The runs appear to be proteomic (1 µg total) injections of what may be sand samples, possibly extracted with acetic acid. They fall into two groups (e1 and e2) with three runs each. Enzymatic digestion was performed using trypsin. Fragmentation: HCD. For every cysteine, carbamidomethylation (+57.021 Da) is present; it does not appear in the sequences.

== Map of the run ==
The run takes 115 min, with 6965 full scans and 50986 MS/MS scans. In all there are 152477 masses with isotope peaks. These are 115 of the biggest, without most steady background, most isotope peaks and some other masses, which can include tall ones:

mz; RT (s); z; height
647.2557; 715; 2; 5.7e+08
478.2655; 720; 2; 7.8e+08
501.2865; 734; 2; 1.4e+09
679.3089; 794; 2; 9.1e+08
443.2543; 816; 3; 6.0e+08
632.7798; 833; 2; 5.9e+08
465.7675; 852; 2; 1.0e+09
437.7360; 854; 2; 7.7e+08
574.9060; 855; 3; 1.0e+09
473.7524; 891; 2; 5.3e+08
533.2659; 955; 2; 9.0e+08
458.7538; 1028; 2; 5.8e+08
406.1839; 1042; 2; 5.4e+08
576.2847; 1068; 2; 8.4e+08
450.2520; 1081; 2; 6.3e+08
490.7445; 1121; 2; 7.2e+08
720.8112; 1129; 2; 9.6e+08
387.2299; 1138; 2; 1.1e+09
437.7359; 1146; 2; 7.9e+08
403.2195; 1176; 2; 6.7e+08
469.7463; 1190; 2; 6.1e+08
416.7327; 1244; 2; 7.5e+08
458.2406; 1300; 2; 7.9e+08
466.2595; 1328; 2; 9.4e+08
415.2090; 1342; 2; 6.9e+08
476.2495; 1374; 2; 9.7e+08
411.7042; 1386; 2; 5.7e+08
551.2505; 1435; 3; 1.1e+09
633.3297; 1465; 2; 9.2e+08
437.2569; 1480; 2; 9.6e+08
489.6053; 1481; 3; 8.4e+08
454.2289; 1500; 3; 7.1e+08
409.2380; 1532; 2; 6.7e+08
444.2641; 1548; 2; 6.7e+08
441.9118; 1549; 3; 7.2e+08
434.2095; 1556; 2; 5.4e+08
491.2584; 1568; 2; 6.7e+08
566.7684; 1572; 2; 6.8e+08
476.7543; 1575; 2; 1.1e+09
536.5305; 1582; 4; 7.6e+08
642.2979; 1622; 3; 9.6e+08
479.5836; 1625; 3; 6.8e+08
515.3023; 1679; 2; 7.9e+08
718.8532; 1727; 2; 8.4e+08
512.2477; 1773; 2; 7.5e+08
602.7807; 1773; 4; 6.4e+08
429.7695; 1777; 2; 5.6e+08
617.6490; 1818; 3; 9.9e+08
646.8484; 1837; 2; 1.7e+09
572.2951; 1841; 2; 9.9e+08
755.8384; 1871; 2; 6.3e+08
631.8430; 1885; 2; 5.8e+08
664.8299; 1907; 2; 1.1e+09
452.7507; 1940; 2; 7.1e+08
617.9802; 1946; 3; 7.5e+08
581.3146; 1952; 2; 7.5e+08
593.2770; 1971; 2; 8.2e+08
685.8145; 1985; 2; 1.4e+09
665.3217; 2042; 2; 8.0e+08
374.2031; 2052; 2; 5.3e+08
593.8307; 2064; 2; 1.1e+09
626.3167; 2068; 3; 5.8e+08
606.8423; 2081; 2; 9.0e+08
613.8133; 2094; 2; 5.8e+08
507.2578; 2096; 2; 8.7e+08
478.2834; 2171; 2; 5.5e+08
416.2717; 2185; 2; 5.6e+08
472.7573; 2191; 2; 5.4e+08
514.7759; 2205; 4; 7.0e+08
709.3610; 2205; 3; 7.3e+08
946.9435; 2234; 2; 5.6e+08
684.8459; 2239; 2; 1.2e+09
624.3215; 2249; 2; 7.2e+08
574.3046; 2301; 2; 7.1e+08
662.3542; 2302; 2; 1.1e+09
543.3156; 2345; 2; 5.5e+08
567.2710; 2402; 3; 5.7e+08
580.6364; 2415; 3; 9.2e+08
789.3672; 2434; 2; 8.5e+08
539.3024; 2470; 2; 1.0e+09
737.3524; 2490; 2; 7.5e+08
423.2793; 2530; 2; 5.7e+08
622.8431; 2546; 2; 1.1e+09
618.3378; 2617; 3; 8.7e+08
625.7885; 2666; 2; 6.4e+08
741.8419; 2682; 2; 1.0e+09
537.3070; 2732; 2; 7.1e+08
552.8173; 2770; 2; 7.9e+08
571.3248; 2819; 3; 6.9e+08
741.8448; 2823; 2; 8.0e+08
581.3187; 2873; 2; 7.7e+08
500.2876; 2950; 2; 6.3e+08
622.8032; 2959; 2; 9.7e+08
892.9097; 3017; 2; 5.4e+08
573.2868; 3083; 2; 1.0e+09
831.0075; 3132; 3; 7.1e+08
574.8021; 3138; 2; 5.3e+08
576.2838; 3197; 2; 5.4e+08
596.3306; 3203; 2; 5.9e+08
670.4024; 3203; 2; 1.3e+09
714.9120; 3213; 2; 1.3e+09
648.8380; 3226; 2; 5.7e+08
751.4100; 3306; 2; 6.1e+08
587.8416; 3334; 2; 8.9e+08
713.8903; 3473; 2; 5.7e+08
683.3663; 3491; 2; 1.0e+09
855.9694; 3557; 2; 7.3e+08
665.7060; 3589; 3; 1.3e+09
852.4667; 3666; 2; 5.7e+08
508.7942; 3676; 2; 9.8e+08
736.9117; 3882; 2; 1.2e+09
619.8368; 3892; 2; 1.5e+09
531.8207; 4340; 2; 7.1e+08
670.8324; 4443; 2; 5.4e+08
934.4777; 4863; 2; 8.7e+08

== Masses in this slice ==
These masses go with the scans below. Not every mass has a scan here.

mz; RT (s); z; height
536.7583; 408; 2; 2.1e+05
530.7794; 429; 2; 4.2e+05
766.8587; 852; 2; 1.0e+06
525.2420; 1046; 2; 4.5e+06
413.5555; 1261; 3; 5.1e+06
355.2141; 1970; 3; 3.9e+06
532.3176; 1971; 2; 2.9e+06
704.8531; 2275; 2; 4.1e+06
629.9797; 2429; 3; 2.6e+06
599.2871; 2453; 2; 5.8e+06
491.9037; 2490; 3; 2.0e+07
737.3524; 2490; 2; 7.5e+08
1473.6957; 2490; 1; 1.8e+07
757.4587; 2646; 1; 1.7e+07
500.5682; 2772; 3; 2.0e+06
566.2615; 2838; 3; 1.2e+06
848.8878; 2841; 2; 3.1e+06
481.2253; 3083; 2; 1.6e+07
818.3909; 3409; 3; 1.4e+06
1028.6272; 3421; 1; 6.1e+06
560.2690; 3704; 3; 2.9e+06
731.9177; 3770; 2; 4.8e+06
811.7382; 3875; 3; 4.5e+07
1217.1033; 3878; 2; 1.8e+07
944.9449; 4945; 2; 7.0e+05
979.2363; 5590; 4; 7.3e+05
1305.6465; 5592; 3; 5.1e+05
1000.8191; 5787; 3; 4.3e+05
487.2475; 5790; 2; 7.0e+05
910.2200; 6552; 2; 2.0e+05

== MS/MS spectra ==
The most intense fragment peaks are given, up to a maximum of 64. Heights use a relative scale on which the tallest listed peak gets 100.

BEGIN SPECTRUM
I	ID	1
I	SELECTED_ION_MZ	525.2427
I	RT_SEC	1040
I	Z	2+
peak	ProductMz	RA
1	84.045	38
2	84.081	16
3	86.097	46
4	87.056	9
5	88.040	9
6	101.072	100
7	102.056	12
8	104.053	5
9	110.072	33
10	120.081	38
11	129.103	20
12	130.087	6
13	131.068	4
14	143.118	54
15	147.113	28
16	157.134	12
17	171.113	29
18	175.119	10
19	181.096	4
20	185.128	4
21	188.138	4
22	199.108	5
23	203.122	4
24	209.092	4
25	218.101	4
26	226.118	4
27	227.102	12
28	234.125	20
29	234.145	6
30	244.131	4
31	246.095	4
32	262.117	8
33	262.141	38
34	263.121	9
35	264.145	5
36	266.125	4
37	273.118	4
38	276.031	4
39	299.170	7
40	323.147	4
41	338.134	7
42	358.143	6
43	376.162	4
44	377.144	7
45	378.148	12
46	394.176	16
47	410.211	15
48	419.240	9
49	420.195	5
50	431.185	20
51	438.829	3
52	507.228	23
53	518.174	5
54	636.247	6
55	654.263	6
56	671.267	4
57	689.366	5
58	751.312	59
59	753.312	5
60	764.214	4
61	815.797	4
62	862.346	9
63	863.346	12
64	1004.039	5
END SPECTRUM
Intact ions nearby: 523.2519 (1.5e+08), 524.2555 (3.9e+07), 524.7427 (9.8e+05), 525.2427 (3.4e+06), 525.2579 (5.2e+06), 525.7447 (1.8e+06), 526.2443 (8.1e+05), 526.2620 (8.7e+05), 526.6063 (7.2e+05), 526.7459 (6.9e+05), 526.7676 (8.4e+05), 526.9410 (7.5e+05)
Call: GLQPEMCSK (confidence 99%)
Fragment assignments: 84.045 -> imm E-18; 84.081 -> imm K-17; 86.097 -> imm L/I; 101.072 -> imm Q; 102.056 -> imm E; 104.053 -> imm M; 129.103 -> y1-18; 130.087 -> y1-17; 143.118 -> a2; 147.113 -> y1; 171.113 -> b2; 234.145 -> y2; 299.170 -> b3; 358.143 -> internal PEM; 376.162 -> y6^2; 394.176 -> y3; 431.185 -> y7-18^2; 518.174 -> internal PEMC; 636.247 -> y5-18; 654.263 -> y5; 751.312 -> y6; 862.346 -> y7-17

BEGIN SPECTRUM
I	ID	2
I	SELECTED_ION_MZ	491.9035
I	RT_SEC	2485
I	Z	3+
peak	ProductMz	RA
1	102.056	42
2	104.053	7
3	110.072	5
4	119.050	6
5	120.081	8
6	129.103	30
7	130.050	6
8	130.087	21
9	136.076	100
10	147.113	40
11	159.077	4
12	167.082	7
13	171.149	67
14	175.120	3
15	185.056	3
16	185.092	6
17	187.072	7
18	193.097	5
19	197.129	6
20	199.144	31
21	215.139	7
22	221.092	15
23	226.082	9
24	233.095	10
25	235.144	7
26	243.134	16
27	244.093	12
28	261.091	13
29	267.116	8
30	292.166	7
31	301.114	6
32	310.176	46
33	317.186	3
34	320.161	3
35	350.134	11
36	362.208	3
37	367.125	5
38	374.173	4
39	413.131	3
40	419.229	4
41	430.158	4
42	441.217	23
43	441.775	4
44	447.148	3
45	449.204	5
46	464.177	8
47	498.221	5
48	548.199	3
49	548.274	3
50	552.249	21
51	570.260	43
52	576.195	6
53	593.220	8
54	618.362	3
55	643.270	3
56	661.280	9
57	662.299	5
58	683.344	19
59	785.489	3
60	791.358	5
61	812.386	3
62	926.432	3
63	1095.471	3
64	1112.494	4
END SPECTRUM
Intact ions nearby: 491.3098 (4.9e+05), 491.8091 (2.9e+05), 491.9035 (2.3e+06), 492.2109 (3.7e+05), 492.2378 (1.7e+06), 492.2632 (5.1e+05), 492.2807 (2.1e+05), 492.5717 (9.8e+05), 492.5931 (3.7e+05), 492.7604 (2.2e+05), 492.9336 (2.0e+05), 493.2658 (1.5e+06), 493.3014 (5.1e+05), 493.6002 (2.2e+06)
Call: VVYGENEIEMYK (confidence 99%)
Fragment assignments: 102.056 -> imm E; 104.053 -> imm M; 129.103 -> y1-18; 130.087 -> y1-17; 136.076 -> imm Y; 147.113 -> y1; 159.077 -> internal GE-28; 171.149 -> a2; 187.072 -> internal GE; 193.097 -> internal YG-28; 199.144 -> b2; 215.139 -> internal EI-28; 221.092 -> internal YG; 226.082 -> internal EN-18; 233.095 -> internal EM-28; 243.134 -> internal EI; 244.093 -> internal EN; 261.091 -> internal EM; 292.166 -> y2-18; 301.114 -> internal GEN; 310.176 -> y2; 320.161 -> internal VYG; 350.134 -> internal YGE; 362.208 -> b3; 374.173 -> internal IEM; 419.229 -> b4; 430.158 -> internal GENE; 441.217 -> y3; 449.204 -> internal VYGE; 464.177 -> internal YGEN; 548.274 -> b5; 552.249 -> y4-18; 570.260 -> y4; 683.344 -> y5; 791.358 -> b7; 812.386 -> y6; 926.432 -> y7; 1095.471 -> y9-17; 1112.494 -> y9

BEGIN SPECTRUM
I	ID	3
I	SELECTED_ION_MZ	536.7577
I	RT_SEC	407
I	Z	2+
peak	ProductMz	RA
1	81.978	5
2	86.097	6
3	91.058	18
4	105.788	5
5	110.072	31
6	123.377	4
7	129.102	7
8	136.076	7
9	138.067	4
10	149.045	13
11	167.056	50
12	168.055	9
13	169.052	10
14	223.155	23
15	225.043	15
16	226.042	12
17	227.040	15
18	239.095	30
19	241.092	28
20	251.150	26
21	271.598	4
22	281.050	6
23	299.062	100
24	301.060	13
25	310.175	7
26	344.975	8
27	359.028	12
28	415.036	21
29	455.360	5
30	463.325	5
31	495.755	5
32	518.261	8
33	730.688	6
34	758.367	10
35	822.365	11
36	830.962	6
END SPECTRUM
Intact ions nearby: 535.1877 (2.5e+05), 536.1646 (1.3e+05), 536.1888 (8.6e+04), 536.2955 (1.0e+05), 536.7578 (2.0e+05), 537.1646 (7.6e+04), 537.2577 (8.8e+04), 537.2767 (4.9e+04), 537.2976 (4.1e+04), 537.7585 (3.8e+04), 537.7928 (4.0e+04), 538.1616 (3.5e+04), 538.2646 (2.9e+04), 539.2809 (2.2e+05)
Call: HLSPSQM(ox)EK (confidence 60%)
Fragment assignments: 86.097 -> imm L/I; 110.072 -> imm H; 129.102 -> y1-18; 223.155 -> a2; 251.150 -> b2; 758.367 -> y7-64; 822.365 -> y7

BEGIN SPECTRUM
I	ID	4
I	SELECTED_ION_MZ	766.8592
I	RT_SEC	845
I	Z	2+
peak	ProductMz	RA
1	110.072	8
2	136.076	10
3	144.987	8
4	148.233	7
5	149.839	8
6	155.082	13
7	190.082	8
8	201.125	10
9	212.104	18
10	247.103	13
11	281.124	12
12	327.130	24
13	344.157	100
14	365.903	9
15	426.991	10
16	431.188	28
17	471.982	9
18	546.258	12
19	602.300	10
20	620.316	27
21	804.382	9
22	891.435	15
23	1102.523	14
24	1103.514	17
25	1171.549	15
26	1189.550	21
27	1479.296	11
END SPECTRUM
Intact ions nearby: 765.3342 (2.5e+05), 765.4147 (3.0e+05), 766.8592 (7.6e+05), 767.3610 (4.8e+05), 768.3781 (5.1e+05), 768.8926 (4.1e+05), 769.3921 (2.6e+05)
Call: LGPQHSPSSPNSPGGN (confidence 90%)
Fragment assignments: 110.072 -> imm H; 155.082 -> internal GP; 190.082 -> y2; 212.104 -> internal PN; 247.103 -> y3; 327.130 -> y4-17; 344.157 -> y4; 431.188 -> y5; 602.300 -> b6-18; 620.316 -> b6; 891.435 -> b9; 1102.523 -> b11; 1171.549 -> b12-18; 1189.550 -> b12

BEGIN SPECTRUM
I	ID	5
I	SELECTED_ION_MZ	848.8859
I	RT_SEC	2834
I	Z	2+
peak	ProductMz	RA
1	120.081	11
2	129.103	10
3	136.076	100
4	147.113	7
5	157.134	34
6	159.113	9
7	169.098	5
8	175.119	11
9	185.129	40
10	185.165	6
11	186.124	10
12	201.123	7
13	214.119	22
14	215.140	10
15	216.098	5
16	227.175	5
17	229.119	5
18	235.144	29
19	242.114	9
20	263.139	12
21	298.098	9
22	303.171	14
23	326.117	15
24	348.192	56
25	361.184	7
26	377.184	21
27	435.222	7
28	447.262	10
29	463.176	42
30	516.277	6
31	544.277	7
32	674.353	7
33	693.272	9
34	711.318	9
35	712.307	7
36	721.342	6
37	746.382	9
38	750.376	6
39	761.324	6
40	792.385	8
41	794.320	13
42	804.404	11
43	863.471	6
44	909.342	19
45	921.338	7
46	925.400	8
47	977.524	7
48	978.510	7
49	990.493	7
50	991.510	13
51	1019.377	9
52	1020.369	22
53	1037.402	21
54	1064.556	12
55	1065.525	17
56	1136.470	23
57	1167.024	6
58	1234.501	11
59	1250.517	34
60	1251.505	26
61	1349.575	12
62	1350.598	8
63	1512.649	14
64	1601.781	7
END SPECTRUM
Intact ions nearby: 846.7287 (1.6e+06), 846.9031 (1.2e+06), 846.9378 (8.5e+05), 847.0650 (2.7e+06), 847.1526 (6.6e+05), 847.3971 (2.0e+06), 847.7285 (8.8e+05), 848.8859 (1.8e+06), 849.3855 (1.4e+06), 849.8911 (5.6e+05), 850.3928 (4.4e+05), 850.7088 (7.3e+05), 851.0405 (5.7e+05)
Call: AIYVNVQDTTEHCF (confidence 99%)
Fragment assignments: 120.081 -> imm F; 136.076 -> imm Y; 157.134 -> a2; 185.129 -> b2; 186.124 -> internal VN-28; 214.119 -> internal VN; 235.144 -> internal YV-28; 263.139 -> internal YV; 298.098 -> internal HC; 326.117 -> y2; 348.192 -> b3; 377.184 -> internal YVN; 447.262 -> b4; 463.176 -> y3; 544.277 -> b5-17; 693.272 -> y5; 794.320 -> y6; 909.342 -> y7; 1020.369 -> y8-17; 1037.402 -> y8; 1136.470 -> y9; 1250.517 -> y10; 1349.575 -> y11; 1512.649 -> y12

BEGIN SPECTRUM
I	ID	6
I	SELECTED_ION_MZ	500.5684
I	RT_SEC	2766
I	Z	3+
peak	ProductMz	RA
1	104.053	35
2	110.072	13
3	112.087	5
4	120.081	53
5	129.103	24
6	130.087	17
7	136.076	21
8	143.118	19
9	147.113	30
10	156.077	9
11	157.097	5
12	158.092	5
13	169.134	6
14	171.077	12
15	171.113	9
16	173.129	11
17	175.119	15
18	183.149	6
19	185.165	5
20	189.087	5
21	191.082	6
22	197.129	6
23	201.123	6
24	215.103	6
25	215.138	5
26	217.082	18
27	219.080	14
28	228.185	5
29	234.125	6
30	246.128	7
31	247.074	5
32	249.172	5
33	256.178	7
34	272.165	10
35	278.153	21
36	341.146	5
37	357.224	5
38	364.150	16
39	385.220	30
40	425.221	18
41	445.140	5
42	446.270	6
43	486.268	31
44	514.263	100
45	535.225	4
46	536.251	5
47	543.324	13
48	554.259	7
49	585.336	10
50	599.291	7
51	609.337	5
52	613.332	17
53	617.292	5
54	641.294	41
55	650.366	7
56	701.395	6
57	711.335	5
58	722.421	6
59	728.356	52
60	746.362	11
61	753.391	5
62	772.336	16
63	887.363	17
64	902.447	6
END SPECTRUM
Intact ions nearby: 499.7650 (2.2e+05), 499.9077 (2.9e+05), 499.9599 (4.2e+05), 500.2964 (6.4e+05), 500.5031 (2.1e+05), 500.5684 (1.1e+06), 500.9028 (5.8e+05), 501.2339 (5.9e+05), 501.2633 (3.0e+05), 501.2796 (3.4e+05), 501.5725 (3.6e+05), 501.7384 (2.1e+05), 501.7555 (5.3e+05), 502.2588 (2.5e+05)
Call: RVEEVDMSEFMK (confidence 99%)
Fragment assignments: 104.053 -> imm M; 112.087 -> imm R-17; 120.081 -> b2-17^2; 129.103 -> y1-18; 130.087 -> y1-17; 147.113 -> y1; 189.087 -> internal SE-28; 215.103 -> internal VD; 217.082 -> internal SE; 219.080 -> internal MS; 228.185 -> a2; 247.074 -> internal DM; 256.178 -> b2; 278.153 -> y2; 357.224 -> a3; 364.150 -> internal SEF; 385.220 -> b3; 425.221 -> y3; 486.268 -> a4; 514.263 -> b4; 536.251 -> y4-18; 554.259 -> y4; 585.336 -> a5; 613.332 -> b5; 641.294 -> y5; 711.335 -> b6-17; 728.356 -> b6; 772.336 -> y6; 887.363 -> y7

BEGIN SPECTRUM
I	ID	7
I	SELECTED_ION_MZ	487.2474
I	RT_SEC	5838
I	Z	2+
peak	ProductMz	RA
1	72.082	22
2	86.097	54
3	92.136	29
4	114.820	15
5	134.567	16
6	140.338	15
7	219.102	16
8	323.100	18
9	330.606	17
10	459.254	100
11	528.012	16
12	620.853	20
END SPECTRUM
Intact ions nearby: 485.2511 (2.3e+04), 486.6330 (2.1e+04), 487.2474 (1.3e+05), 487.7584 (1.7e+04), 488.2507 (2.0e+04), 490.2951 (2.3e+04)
Call: SAEQVFHR (confidence 60%)
Fragment assignments: 72.082 -> imm V; 459.254 -> y3

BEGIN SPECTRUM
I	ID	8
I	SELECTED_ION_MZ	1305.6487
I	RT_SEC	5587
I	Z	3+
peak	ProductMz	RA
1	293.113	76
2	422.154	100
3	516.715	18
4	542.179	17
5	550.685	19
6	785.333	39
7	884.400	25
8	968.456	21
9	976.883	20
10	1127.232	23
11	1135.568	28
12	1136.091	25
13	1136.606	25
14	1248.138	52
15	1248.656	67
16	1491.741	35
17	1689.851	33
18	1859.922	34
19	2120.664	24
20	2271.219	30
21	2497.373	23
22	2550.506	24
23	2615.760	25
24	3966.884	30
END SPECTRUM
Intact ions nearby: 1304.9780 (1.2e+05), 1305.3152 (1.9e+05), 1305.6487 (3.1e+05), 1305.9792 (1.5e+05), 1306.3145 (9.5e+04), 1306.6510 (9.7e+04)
Call: YEEIPVEATGDDVPQPISLFSDLSLHEWIEENIK selected as M+2 (confidence 60%)
Fragment assignments: 293.113 -> b2; 422.154 -> b3; 1135.568 -> y19^2; 1248.138 -> y21^2; 1491.741 -> b27^2; 1689.851 -> y30^2; 1859.922 -> y15

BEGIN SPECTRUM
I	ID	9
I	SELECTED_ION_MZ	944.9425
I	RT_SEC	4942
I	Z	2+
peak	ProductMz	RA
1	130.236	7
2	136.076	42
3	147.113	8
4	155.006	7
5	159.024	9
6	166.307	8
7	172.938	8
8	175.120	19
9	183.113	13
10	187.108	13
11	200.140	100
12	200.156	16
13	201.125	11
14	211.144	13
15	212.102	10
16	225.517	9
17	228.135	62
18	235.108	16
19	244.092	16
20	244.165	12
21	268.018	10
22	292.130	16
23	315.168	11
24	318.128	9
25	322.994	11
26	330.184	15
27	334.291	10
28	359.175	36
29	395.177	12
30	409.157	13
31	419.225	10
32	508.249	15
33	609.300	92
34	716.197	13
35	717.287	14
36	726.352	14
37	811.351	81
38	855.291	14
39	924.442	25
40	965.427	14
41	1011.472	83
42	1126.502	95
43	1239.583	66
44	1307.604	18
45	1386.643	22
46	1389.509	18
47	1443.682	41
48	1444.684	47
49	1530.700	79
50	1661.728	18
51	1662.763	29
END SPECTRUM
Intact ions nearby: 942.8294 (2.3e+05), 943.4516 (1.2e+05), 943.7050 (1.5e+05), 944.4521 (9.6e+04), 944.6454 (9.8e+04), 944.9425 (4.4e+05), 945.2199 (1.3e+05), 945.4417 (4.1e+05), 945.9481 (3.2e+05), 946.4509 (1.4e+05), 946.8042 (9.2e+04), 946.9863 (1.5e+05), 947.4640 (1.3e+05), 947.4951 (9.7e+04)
Call: NLMSGFLDSISDTGFER (confidence 99%)
Fragment assignments: 175.120 -> y1; 183.113 -> internal SI-18; 200.140 -> a2; 201.125 -> internal SI; 228.135 -> b2; 292.130 -> internal SGF; 359.175 -> b3; 508.249 -> y4; 609.300 -> y5; 811.351 -> y7; 924.442 -> y8; 965.427 -> b9; 1011.472 -> y9; 1126.502 -> y10; 1239.583 -> y11; 1386.643 -> y12; 1443.682 -> y13; 1444.684 -> y13 isotope; 1530.700 -> y14; 1661.728 -> y15

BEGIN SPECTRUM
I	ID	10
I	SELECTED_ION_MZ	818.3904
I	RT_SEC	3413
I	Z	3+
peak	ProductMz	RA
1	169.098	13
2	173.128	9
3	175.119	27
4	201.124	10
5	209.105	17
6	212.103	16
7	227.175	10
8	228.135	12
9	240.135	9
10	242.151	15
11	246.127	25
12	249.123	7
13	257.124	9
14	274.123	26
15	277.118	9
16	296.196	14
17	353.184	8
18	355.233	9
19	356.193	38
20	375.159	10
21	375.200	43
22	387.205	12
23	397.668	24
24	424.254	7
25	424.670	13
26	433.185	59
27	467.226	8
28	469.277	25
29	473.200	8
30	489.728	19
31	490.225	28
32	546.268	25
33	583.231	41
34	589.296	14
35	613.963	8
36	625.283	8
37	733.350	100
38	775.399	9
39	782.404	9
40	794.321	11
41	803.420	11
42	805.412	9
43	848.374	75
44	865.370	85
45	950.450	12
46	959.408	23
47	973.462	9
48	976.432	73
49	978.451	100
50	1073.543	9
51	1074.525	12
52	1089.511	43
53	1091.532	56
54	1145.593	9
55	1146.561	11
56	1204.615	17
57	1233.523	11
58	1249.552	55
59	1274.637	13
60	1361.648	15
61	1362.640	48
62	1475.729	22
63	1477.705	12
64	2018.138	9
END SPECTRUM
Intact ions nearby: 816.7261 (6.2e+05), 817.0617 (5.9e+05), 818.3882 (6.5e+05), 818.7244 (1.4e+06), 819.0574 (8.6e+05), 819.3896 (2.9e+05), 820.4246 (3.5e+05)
Call: AHMENPNAIILCIQDGSVDAER (confidence 99%)
Fragment assignments: 175.119 -> y1; 209.105 -> b2; 212.103 -> internal NP; 227.175 -> internal II; 242.151 -> internal IQ; 246.127 -> internal LC-28; 274.123 -> internal LC; 375.200 -> y3; 387.205 -> internal ILC; 397.668 -> b7^2; 424.670 -> b8-17^2; 433.185 -> b8^2; 473.200 -> y4-17; 489.728 -> b9^2; 490.225 -> y4; 546.268 -> b10^2; 583.231 -> b5; 589.296 -> y5; 625.283 -> y11^2; 733.350 -> y7; 794.321 -> b7; 848.374 -> y8; 865.370 -> b8; 950.450 -> a9; 959.408 -> y9-17; 973.462 -> b18-18^2; 976.432 -> y9; 978.451 -> b9; 1089.511 -> y10; 1091.532 -> b10; 1204.615 -> b11; 1249.552 -> y11; 1362.640 -> y12; 1475.729 -> y13

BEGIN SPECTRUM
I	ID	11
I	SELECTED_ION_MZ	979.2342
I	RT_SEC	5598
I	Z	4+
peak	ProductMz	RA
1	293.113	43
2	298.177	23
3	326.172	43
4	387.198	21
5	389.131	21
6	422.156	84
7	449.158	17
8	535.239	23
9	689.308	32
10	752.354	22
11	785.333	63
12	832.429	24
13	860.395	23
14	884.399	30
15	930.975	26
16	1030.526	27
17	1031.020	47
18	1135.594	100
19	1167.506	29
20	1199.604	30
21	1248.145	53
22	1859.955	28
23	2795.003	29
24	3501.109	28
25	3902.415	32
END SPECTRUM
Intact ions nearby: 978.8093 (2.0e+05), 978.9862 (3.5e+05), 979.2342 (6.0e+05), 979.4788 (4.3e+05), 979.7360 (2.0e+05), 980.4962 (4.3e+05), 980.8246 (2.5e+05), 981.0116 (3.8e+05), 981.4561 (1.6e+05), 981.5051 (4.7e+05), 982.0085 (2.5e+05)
Call: YEEIPVEATGDDVPQPISLFSDLSLHEWIEENIK selected as M+1 (confidence 60%)
Fragment assignments: 293.113 -> b2; 298.177 -> internal PIS; 326.172 -> internal PVE; 389.131 -> internal TGDD; 422.156 -> b3; 535.239 -> b4; 832.429 -> y21^3; 860.395 -> b7; 1030.526 -> y17^2; 1031.020 -> y17^2 isotope; 1135.594 -> y19^2; 1199.604 -> y20^2; 1248.145 -> y21^2

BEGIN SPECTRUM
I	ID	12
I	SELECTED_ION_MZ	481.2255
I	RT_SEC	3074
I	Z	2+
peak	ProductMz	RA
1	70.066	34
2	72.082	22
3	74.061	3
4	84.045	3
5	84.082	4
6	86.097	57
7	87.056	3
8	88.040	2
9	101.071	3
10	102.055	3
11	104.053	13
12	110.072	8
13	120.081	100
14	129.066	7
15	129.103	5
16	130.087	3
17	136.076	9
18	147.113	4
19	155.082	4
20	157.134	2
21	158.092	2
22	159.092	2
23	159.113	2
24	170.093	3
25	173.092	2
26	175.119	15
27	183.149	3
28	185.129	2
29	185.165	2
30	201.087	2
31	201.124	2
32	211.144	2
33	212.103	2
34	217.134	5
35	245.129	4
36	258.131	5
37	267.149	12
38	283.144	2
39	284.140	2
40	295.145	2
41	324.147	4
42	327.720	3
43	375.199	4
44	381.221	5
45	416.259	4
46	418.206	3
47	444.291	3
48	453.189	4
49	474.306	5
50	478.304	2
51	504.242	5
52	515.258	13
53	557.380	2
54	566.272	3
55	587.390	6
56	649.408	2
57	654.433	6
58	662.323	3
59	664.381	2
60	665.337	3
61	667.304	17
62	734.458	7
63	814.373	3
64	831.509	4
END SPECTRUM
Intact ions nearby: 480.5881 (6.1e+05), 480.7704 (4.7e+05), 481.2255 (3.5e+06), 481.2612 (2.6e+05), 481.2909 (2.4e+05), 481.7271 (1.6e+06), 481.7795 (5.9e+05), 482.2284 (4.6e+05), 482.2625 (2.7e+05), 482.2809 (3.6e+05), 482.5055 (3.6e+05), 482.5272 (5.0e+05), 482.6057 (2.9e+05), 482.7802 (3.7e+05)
Call: FFYEAER (confidence 75%)
Fragment assignments: 84.045 -> imm E-18; 102.055 -> imm E; 120.081 -> imm F; 136.076 -> imm Y; 158.092 -> y1-17; 175.119 -> y1; 267.149 -> a2; 295.145 -> b2; 375.199 -> y3; 504.242 -> y4; 667.304 -> y5; 814.373 -> y6

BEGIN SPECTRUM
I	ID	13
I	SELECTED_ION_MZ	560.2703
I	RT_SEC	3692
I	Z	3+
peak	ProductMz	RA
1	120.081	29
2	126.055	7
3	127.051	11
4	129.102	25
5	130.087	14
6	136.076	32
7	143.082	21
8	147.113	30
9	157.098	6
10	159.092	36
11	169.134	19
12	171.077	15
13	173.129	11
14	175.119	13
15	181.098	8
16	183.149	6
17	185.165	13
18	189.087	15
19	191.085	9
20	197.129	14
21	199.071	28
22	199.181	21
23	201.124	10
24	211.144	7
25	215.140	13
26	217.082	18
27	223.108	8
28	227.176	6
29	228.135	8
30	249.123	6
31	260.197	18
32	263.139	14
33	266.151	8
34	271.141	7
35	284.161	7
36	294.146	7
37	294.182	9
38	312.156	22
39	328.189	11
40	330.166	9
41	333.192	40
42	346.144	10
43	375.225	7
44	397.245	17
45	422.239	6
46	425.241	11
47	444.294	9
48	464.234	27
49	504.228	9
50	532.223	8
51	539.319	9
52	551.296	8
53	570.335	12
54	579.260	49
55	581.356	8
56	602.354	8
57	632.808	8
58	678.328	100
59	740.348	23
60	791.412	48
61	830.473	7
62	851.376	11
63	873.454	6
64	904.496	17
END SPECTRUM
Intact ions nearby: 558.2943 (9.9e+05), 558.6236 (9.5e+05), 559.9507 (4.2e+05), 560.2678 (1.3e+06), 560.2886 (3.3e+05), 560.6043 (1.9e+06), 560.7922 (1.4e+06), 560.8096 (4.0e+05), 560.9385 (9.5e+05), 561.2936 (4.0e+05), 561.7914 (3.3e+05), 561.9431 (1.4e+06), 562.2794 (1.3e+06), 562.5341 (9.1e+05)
Call: SMPVEFDYEHGLVR (confidence 70%)
Fragment assignments: 120.081 -> imm F; 136.076 -> imm Y; 175.119 -> y1; 191.085 -> a2; 444.294 -> y4; 581.356 -> y5; 632.808 -> y10^2; 873.454 -> y7

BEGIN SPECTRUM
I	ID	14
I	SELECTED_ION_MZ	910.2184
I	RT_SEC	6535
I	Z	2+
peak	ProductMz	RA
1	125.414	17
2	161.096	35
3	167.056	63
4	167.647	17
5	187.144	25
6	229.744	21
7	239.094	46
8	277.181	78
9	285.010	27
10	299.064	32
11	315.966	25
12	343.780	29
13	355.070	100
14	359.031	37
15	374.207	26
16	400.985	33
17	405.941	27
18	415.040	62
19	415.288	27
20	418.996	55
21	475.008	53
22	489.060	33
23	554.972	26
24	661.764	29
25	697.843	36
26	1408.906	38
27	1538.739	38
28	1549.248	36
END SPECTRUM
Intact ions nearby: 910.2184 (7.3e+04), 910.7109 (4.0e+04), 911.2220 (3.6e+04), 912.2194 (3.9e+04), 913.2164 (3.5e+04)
Call: no reliable match

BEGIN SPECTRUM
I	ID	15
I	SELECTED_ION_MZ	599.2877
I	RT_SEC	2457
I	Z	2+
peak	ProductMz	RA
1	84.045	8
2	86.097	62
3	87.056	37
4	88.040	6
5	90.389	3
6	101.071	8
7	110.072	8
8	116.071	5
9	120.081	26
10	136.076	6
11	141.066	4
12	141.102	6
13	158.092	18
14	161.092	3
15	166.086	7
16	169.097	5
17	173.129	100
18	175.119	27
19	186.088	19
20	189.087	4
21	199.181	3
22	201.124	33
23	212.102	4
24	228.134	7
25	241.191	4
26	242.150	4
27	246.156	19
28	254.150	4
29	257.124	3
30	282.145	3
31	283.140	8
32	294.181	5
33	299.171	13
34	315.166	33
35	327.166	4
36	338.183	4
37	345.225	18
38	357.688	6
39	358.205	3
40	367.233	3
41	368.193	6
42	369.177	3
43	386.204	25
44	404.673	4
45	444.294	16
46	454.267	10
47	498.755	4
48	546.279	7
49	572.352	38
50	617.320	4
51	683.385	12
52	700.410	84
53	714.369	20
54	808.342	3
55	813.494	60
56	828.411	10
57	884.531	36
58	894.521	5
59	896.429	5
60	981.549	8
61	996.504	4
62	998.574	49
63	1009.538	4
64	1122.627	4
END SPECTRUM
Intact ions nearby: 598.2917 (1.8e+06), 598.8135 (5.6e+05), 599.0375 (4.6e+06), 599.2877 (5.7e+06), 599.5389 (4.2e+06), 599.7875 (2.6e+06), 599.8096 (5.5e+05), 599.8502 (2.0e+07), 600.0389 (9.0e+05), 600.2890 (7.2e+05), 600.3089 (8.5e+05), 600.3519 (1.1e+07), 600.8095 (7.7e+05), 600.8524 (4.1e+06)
Call: SNPANPAAHYR (confidence 80%)
Fragment assignments: 87.056 -> imm N; 110.072 -> imm H; 136.076 -> imm Y; 158.092 -> y1-17; 175.119 -> y1; 338.183 -> y2; 357.688 -> y6^2; 498.755 -> y9^2; 546.279 -> y4; 617.320 -> y5; 714.369 -> y6; 828.411 -> y7; 996.504 -> y9

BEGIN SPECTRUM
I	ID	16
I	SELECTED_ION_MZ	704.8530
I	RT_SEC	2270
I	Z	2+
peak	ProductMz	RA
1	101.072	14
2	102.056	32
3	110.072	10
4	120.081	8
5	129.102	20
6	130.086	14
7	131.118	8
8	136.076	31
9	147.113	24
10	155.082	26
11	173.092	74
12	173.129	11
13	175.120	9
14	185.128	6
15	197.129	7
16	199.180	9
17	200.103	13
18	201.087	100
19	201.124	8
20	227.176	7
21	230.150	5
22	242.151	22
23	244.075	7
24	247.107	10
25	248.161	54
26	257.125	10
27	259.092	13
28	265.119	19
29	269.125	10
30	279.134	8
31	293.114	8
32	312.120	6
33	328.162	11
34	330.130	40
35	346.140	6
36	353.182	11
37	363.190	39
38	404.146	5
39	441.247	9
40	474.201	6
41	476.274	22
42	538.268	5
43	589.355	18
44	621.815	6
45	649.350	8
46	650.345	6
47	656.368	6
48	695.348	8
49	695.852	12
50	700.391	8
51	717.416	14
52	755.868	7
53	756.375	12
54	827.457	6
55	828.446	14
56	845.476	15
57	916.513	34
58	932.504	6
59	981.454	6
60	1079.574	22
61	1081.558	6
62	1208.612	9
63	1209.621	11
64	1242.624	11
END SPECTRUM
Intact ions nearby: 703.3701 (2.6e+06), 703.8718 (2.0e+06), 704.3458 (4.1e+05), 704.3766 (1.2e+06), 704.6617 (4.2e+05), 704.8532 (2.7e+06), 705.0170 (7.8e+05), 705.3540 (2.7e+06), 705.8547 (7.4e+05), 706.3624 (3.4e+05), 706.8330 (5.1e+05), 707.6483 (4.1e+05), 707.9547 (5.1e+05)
Call: AEEYAQQLIDTK (confidence 99%)
Fragment assignments: 101.072 -> imm Q; 102.056 -> imm E; 129.102 -> y1-18; 130.086 -> y1-17; 136.076 -> imm Y; 147.113 -> y1; 173.092 -> a2; 199.180 -> internal LI-28; 200.103 -> internal AQ; 201.087 -> b2; 227.176 -> internal LI; 230.150 -> y2-18; 242.151 -> internal QL; 248.161 -> y2; 257.125 -> internal QQ; 259.092 -> internal EE; 265.119 -> internal EY-28; 293.114 -> internal EY; 312.120 -> b3-18; 328.162 -> internal AQQ; 330.130 -> b3; 363.190 -> y3; 441.247 -> internal AQQL; 476.274 -> y4; 589.355 -> y5; 695.852 -> precursor-18^2; 700.391 -> y6-17; 717.416 -> y6; 827.457 -> y7-18; 828.446 -> y7-17; 845.476 -> y7; 916.513 -> y8; 1079.574 -> y9; 1208.612 -> y10; 1209.621 -> y10 isotope

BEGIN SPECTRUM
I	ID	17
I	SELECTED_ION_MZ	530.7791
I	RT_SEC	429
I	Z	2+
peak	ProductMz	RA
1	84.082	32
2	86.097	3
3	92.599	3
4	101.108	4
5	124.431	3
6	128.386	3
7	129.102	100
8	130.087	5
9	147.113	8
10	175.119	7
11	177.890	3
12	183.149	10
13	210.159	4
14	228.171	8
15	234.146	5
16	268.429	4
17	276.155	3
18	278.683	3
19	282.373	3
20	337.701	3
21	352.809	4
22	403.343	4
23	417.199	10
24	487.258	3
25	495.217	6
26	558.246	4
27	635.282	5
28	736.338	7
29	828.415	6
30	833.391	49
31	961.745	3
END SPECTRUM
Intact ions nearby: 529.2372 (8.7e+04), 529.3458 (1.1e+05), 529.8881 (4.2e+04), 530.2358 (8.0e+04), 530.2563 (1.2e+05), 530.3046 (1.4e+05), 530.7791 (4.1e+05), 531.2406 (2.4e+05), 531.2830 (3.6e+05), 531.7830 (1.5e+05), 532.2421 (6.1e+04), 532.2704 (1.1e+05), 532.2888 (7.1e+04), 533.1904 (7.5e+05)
Call: KVPTTEEEK (confidence 99%)
Fragment assignments: 84.082 -> imm K-17; 101.108 -> a1; 129.102 -> y1-18; 130.087 -> y1-17; 147.113 -> y1; 210.159 -> b2-18; 228.171 -> b2; 276.155 -> y2; 417.199 -> y7^2; 736.338 -> y6; 833.391 -> y7

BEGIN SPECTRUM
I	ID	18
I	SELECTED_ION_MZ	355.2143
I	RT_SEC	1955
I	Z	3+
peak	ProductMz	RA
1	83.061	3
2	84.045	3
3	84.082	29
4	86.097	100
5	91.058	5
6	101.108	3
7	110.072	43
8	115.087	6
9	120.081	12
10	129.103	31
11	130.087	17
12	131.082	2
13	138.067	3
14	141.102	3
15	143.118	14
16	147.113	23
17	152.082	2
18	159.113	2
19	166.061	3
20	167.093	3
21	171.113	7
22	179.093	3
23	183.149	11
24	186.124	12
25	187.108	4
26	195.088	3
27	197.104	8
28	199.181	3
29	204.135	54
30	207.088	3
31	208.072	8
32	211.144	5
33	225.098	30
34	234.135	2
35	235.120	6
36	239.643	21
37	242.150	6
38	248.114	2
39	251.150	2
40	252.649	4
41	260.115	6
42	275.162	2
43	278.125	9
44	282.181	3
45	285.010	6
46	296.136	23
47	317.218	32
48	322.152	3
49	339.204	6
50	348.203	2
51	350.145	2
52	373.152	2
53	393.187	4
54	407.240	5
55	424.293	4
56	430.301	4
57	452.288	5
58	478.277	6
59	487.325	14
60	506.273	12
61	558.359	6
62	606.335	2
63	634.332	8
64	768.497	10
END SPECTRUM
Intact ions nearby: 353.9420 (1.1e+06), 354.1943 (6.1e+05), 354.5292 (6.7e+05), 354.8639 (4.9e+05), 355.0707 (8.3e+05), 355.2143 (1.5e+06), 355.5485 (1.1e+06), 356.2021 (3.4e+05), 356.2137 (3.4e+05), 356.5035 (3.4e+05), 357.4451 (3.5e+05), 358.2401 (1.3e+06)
Call: ASHPLAGLLGK (confidence 99%)
Fragment assignments: 84.082 -> imm K-17; 86.097 -> imm L/I; 101.108 -> imm K; 110.072 -> imm H; 129.103 -> y1-18; 130.087 -> y1-17; 131.082 -> a2; 143.118 -> internal GL-28; 147.113 -> y1; 159.113 -> y3^2; 171.113 -> internal GL; 183.149 -> internal PL-28; 186.124 -> y2-18; 187.108 -> y2-17; 197.104 -> internal SH-28; 204.135 -> y2; 207.088 -> internal SH-18; 211.144 -> internal PL; 225.098 -> internal SH; 235.120 -> internal HP; 242.150 -> internal LAG; 278.125 -> b3-18; 282.181 -> internal PLA; 296.136 -> b3; 317.218 -> y3; 322.152 -> internal SHP; 339.204 -> internal PLAG; 348.203 -> internal HPL; 393.187 -> b4; 430.301 -> y4; 452.288 -> internal PLAGL; 478.277 -> a5; 487.325 -> y5; 506.273 -> b5; 558.359 -> y6; 606.335 -> a7; 634.332 -> b7; 768.497 -> y8

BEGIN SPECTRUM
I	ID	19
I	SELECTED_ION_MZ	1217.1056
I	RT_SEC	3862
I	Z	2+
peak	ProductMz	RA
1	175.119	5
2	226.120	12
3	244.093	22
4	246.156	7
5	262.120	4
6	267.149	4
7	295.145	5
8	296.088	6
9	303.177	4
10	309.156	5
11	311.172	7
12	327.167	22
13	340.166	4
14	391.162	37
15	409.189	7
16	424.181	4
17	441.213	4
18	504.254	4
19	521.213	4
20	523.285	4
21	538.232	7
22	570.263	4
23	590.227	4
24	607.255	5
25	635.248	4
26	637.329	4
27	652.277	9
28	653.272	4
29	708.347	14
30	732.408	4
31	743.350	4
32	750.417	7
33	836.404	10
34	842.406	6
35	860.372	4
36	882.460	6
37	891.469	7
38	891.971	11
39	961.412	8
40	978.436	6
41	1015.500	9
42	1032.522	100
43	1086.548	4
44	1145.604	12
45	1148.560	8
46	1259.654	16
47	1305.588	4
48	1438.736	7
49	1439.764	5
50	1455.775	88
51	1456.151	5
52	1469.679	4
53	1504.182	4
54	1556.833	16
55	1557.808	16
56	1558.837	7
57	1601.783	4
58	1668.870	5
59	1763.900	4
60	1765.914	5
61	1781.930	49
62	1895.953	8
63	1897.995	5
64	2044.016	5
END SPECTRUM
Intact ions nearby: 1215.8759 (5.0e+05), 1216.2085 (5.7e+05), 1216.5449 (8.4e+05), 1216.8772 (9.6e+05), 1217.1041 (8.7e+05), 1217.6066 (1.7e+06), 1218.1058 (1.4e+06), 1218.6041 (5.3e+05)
Call: NEFFNPQTPVNIPVQGFSNGAR (confidence 99%)
Fragment assignments: 175.119 -> y1; 226.120 -> internal PQ; 244.093 -> b2; 246.156 -> y2; 262.120 -> internal FN; 267.149 -> internal FF-28; 295.145 -> internal FF; 303.177 -> y3; 309.156 -> internal PQT-18; 311.172 -> internal PVN; 327.167 -> internal PQT; 391.162 -> b3; 409.189 -> internal FFN; 441.213 -> internal NPQT; 504.254 -> y5; 538.232 -> b4; 635.248 -> b5-17; 637.329 -> internal PQTPVN; 652.277 -> b5; 708.347 -> y7; 836.404 -> y8; 860.372 -> b7-17; 882.460 -> y17-18^2; 891.469 -> y17^2; 891.971 -> y17^2 isotope; 961.412 -> b8-17; 978.436 -> b8; 1015.500 -> y10-17; 1032.522 -> y10; 1086.548 -> y20-18^2; 1145.604 -> y11; 1259.654 -> y12; 1438.736 -> y14-17; 1455.775 -> y14; 1556.833 -> y15; 1763.900 -> y17-18; 1781.930 -> y17; 1895.953 -> y18

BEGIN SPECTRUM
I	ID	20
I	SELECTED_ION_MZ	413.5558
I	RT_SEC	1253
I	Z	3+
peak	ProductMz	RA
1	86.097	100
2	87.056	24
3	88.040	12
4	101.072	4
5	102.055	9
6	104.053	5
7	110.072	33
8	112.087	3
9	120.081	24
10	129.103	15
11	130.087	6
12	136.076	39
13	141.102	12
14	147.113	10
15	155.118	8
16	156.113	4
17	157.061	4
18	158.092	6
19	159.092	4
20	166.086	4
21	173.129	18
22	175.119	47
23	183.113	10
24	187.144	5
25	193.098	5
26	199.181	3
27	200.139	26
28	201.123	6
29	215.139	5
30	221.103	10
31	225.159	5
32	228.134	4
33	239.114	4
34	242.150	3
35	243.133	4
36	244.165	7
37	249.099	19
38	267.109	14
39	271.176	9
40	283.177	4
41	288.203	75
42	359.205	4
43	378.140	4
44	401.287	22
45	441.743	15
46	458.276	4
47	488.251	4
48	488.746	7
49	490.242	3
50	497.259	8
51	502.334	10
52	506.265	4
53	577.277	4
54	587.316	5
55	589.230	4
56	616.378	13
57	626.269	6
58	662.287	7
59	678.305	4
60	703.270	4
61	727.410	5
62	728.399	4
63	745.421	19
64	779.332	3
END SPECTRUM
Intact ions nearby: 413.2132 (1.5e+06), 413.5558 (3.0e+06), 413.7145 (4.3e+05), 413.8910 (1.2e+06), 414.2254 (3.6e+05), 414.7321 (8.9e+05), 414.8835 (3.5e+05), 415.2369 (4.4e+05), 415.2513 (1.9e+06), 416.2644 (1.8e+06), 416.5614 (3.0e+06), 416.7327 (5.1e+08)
Call: NLEHENTILR (confidence 99%)
Fragment assignments: 86.097 -> imm L/I; 87.056 -> a1; 102.055 -> imm E; 110.072 -> imm H; 112.087 -> imm R-17; 158.092 -> y1-17; 175.119 -> y1; 187.144 -> internal TI-28; 200.139 -> a2; 215.139 -> internal TI; 228.134 -> b2; 239.114 -> internal EH-28; 243.133 -> internal LE; 249.099 -> internal EH-18; 267.109 -> internal EH; 271.176 -> y2-17; 288.203 -> y2; 401.287 -> y3; 441.743 -> y7^2; 497.259 -> y8-18^2; 502.334 -> y4; 506.265 -> y8^2; 616.378 -> y5; 727.410 -> y6-18; 728.399 -> y6-17; 745.421 -> y6

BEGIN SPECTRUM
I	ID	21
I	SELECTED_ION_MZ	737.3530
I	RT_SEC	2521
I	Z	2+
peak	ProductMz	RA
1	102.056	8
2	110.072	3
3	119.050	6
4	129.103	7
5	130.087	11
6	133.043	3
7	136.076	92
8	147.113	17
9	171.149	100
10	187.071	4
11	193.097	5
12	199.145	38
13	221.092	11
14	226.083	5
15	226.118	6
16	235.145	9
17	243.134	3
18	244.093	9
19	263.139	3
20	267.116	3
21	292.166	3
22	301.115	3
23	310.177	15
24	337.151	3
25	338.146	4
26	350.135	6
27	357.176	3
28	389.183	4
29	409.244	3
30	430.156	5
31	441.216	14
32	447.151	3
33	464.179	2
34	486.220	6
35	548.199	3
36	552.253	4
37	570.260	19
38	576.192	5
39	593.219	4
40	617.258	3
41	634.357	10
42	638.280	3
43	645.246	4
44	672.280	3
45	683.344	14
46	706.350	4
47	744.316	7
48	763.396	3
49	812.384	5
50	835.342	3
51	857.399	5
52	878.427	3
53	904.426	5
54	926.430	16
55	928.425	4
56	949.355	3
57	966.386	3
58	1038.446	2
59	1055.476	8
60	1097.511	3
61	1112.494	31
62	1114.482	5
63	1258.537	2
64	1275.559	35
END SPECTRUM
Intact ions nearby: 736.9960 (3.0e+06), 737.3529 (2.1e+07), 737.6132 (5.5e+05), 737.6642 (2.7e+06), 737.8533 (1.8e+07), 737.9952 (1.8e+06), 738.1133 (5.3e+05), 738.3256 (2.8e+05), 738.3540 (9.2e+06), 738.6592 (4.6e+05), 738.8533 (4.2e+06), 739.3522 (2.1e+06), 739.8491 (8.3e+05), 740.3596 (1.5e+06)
The same neutral mass as scan 2, in a different charge state. The peaks in common include scan 2's y1, y2, y3, y4, y5, y6, y7 and y9.
Call: VVYGENEIEMYK (confidence 99%)
Fragment assignments: 102.056 -> imm E; 129.103 -> y1-18; 130.087 -> y1-17; 136.076 -> imm Y; 147.113 -> y1; 171.149 -> a2; 187.071 -> internal GE; 193.097 -> internal YG-28; 199.145 -> b2; 221.092 -> internal YG; 226.083 -> internal EN-18; 235.145 -> internal VY-28; 243.134 -> internal EI; 244.093 -> internal EN; 263.139 -> internal VY; 292.166 -> y2-18; 301.115 -> internal GEN; 310.177 -> y2; 350.135 -> internal YGE; 357.176 -> internal NEI; 430.156 -> internal GENE; 441.216 -> y3; 464.179 -> internal YGEN; 486.220 -> internal ENEI; 552.253 -> y4-18; 570.260 -> y4; 638.280 -> y10^2; 683.344 -> y5; 812.384 -> y6; 926.430 -> y7; 1038.446 -> y8-17; 1055.476 -> y8; 1112.494 -> y9; 1258.537 -> y10-17; 1275.559 -> y10
Further peaks fit a co-eluting peptide: EAHFCVLAENCDEPQYVK, 3+, precursor 736.99. Ions: 338.146 -> b3; 409.244 -> y3; 634.357 -> y5; 645.246 -> b5; 744.316 -> b6; 763.396 -> y6; 857.399 -> b7; 878.427 -> y7

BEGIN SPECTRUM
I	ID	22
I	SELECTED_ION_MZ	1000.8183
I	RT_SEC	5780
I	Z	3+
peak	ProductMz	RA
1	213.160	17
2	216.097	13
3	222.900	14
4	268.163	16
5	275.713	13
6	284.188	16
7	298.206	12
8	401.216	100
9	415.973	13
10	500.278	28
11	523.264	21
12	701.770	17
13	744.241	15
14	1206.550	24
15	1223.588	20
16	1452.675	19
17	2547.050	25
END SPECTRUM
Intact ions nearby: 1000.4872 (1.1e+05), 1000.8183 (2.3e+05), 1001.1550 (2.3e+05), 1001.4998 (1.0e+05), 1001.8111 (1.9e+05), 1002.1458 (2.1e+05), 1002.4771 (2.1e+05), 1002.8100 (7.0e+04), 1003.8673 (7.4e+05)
Call: VLVFEDSYNGVLSALDAGMQCVMVPER selected as M+1 (confidence 60%)
Fragment assignments: 213.160 -> b2; 401.216 -> y3; 500.278 -> y4; 1206.550 -> y10; 1223.588 -> b11

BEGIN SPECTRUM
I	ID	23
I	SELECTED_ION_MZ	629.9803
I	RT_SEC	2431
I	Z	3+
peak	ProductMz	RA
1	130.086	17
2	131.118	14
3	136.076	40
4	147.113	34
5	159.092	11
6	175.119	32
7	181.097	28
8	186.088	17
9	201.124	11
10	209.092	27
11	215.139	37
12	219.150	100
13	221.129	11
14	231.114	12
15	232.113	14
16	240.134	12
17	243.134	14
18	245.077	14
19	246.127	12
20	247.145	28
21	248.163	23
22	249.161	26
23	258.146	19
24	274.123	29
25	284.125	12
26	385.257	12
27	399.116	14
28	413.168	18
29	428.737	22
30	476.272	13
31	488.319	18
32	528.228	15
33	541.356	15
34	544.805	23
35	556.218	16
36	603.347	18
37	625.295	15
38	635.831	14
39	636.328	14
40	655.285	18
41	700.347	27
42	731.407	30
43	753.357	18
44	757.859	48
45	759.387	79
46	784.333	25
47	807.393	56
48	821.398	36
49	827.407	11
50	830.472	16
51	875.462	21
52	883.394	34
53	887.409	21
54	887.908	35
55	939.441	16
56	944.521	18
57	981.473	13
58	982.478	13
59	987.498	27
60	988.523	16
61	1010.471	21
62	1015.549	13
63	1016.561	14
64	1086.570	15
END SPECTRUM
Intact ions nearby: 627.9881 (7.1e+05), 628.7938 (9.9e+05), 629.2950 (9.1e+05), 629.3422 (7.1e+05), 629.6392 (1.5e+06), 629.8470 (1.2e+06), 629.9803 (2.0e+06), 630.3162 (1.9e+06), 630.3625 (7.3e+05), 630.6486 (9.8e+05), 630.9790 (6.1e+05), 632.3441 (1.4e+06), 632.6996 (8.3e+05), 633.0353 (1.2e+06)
Call: FVTMEGHVEVPADEVTK (confidence 90%)
Fragment assignments: 130.086 -> y1-17; 147.113 -> y1; 219.150 -> a2; 247.145 -> b2; 248.163 -> y2; 284.125 -> internal PAD; 413.168 -> internal PADE; 476.272 -> y4; 759.387 -> y7; 784.333 -> b7-18; 821.398 -> y15^2; 987.498 -> y9; 1086.570 -> y10

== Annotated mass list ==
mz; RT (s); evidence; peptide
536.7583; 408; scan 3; HLSPSQM(ox)EK (uncertain)
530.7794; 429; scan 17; KVPTTEEEK
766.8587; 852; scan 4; LGPQHSPSSPNSPGGN
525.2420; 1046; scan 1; GLQPEMCSK
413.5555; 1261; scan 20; NLEHENTILR
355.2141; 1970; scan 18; ASHPLAGLLGK
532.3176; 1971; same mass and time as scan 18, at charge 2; ASHPLAGLLGK
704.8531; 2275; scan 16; AEEYAQQLIDTK
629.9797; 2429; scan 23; FVTMEGHVEVPADEVTK
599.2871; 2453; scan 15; SNPANPAAHYR (uncertain)
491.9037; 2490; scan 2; VVYGENEIEMYK
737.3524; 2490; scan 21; VVYGENEIEMYK
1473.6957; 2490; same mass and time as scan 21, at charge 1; VVYGENEIEMYK
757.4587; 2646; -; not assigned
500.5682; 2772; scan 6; RVEEVDMSEFMK
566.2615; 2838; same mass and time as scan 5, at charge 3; AIYVNVQDTTEHCF
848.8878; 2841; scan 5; AIYVNVQDTTEHCF
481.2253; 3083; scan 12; FFYEAER (uncertain)
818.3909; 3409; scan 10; AHMENPNAIILCIQDGSVDAER
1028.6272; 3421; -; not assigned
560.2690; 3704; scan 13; SMPVEFDYEHGLVR (uncertain)
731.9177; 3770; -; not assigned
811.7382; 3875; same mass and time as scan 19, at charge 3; NEFFNPQTPVNIPVQGFSNGAR
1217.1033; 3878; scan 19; NEFFNPQTPVNIPVQGFSNGAR
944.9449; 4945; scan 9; NLMSGFLDSISDTGFER
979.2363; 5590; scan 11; YEEIPVEATGDDVPQPISLFSDLSLHEWIEENIK selected as M+1 (uncertain)
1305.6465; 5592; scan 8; YEEIPVEATGDDVPQPISLFSDLSLHEWIEENIK selected as M+2 (uncertain)
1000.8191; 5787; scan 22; VLVFEDSYNGVLSALDAGMQCVMVPER selected as M+1 (uncertain)
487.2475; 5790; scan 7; SAEQVFHR (uncertain)
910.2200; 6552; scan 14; not assigned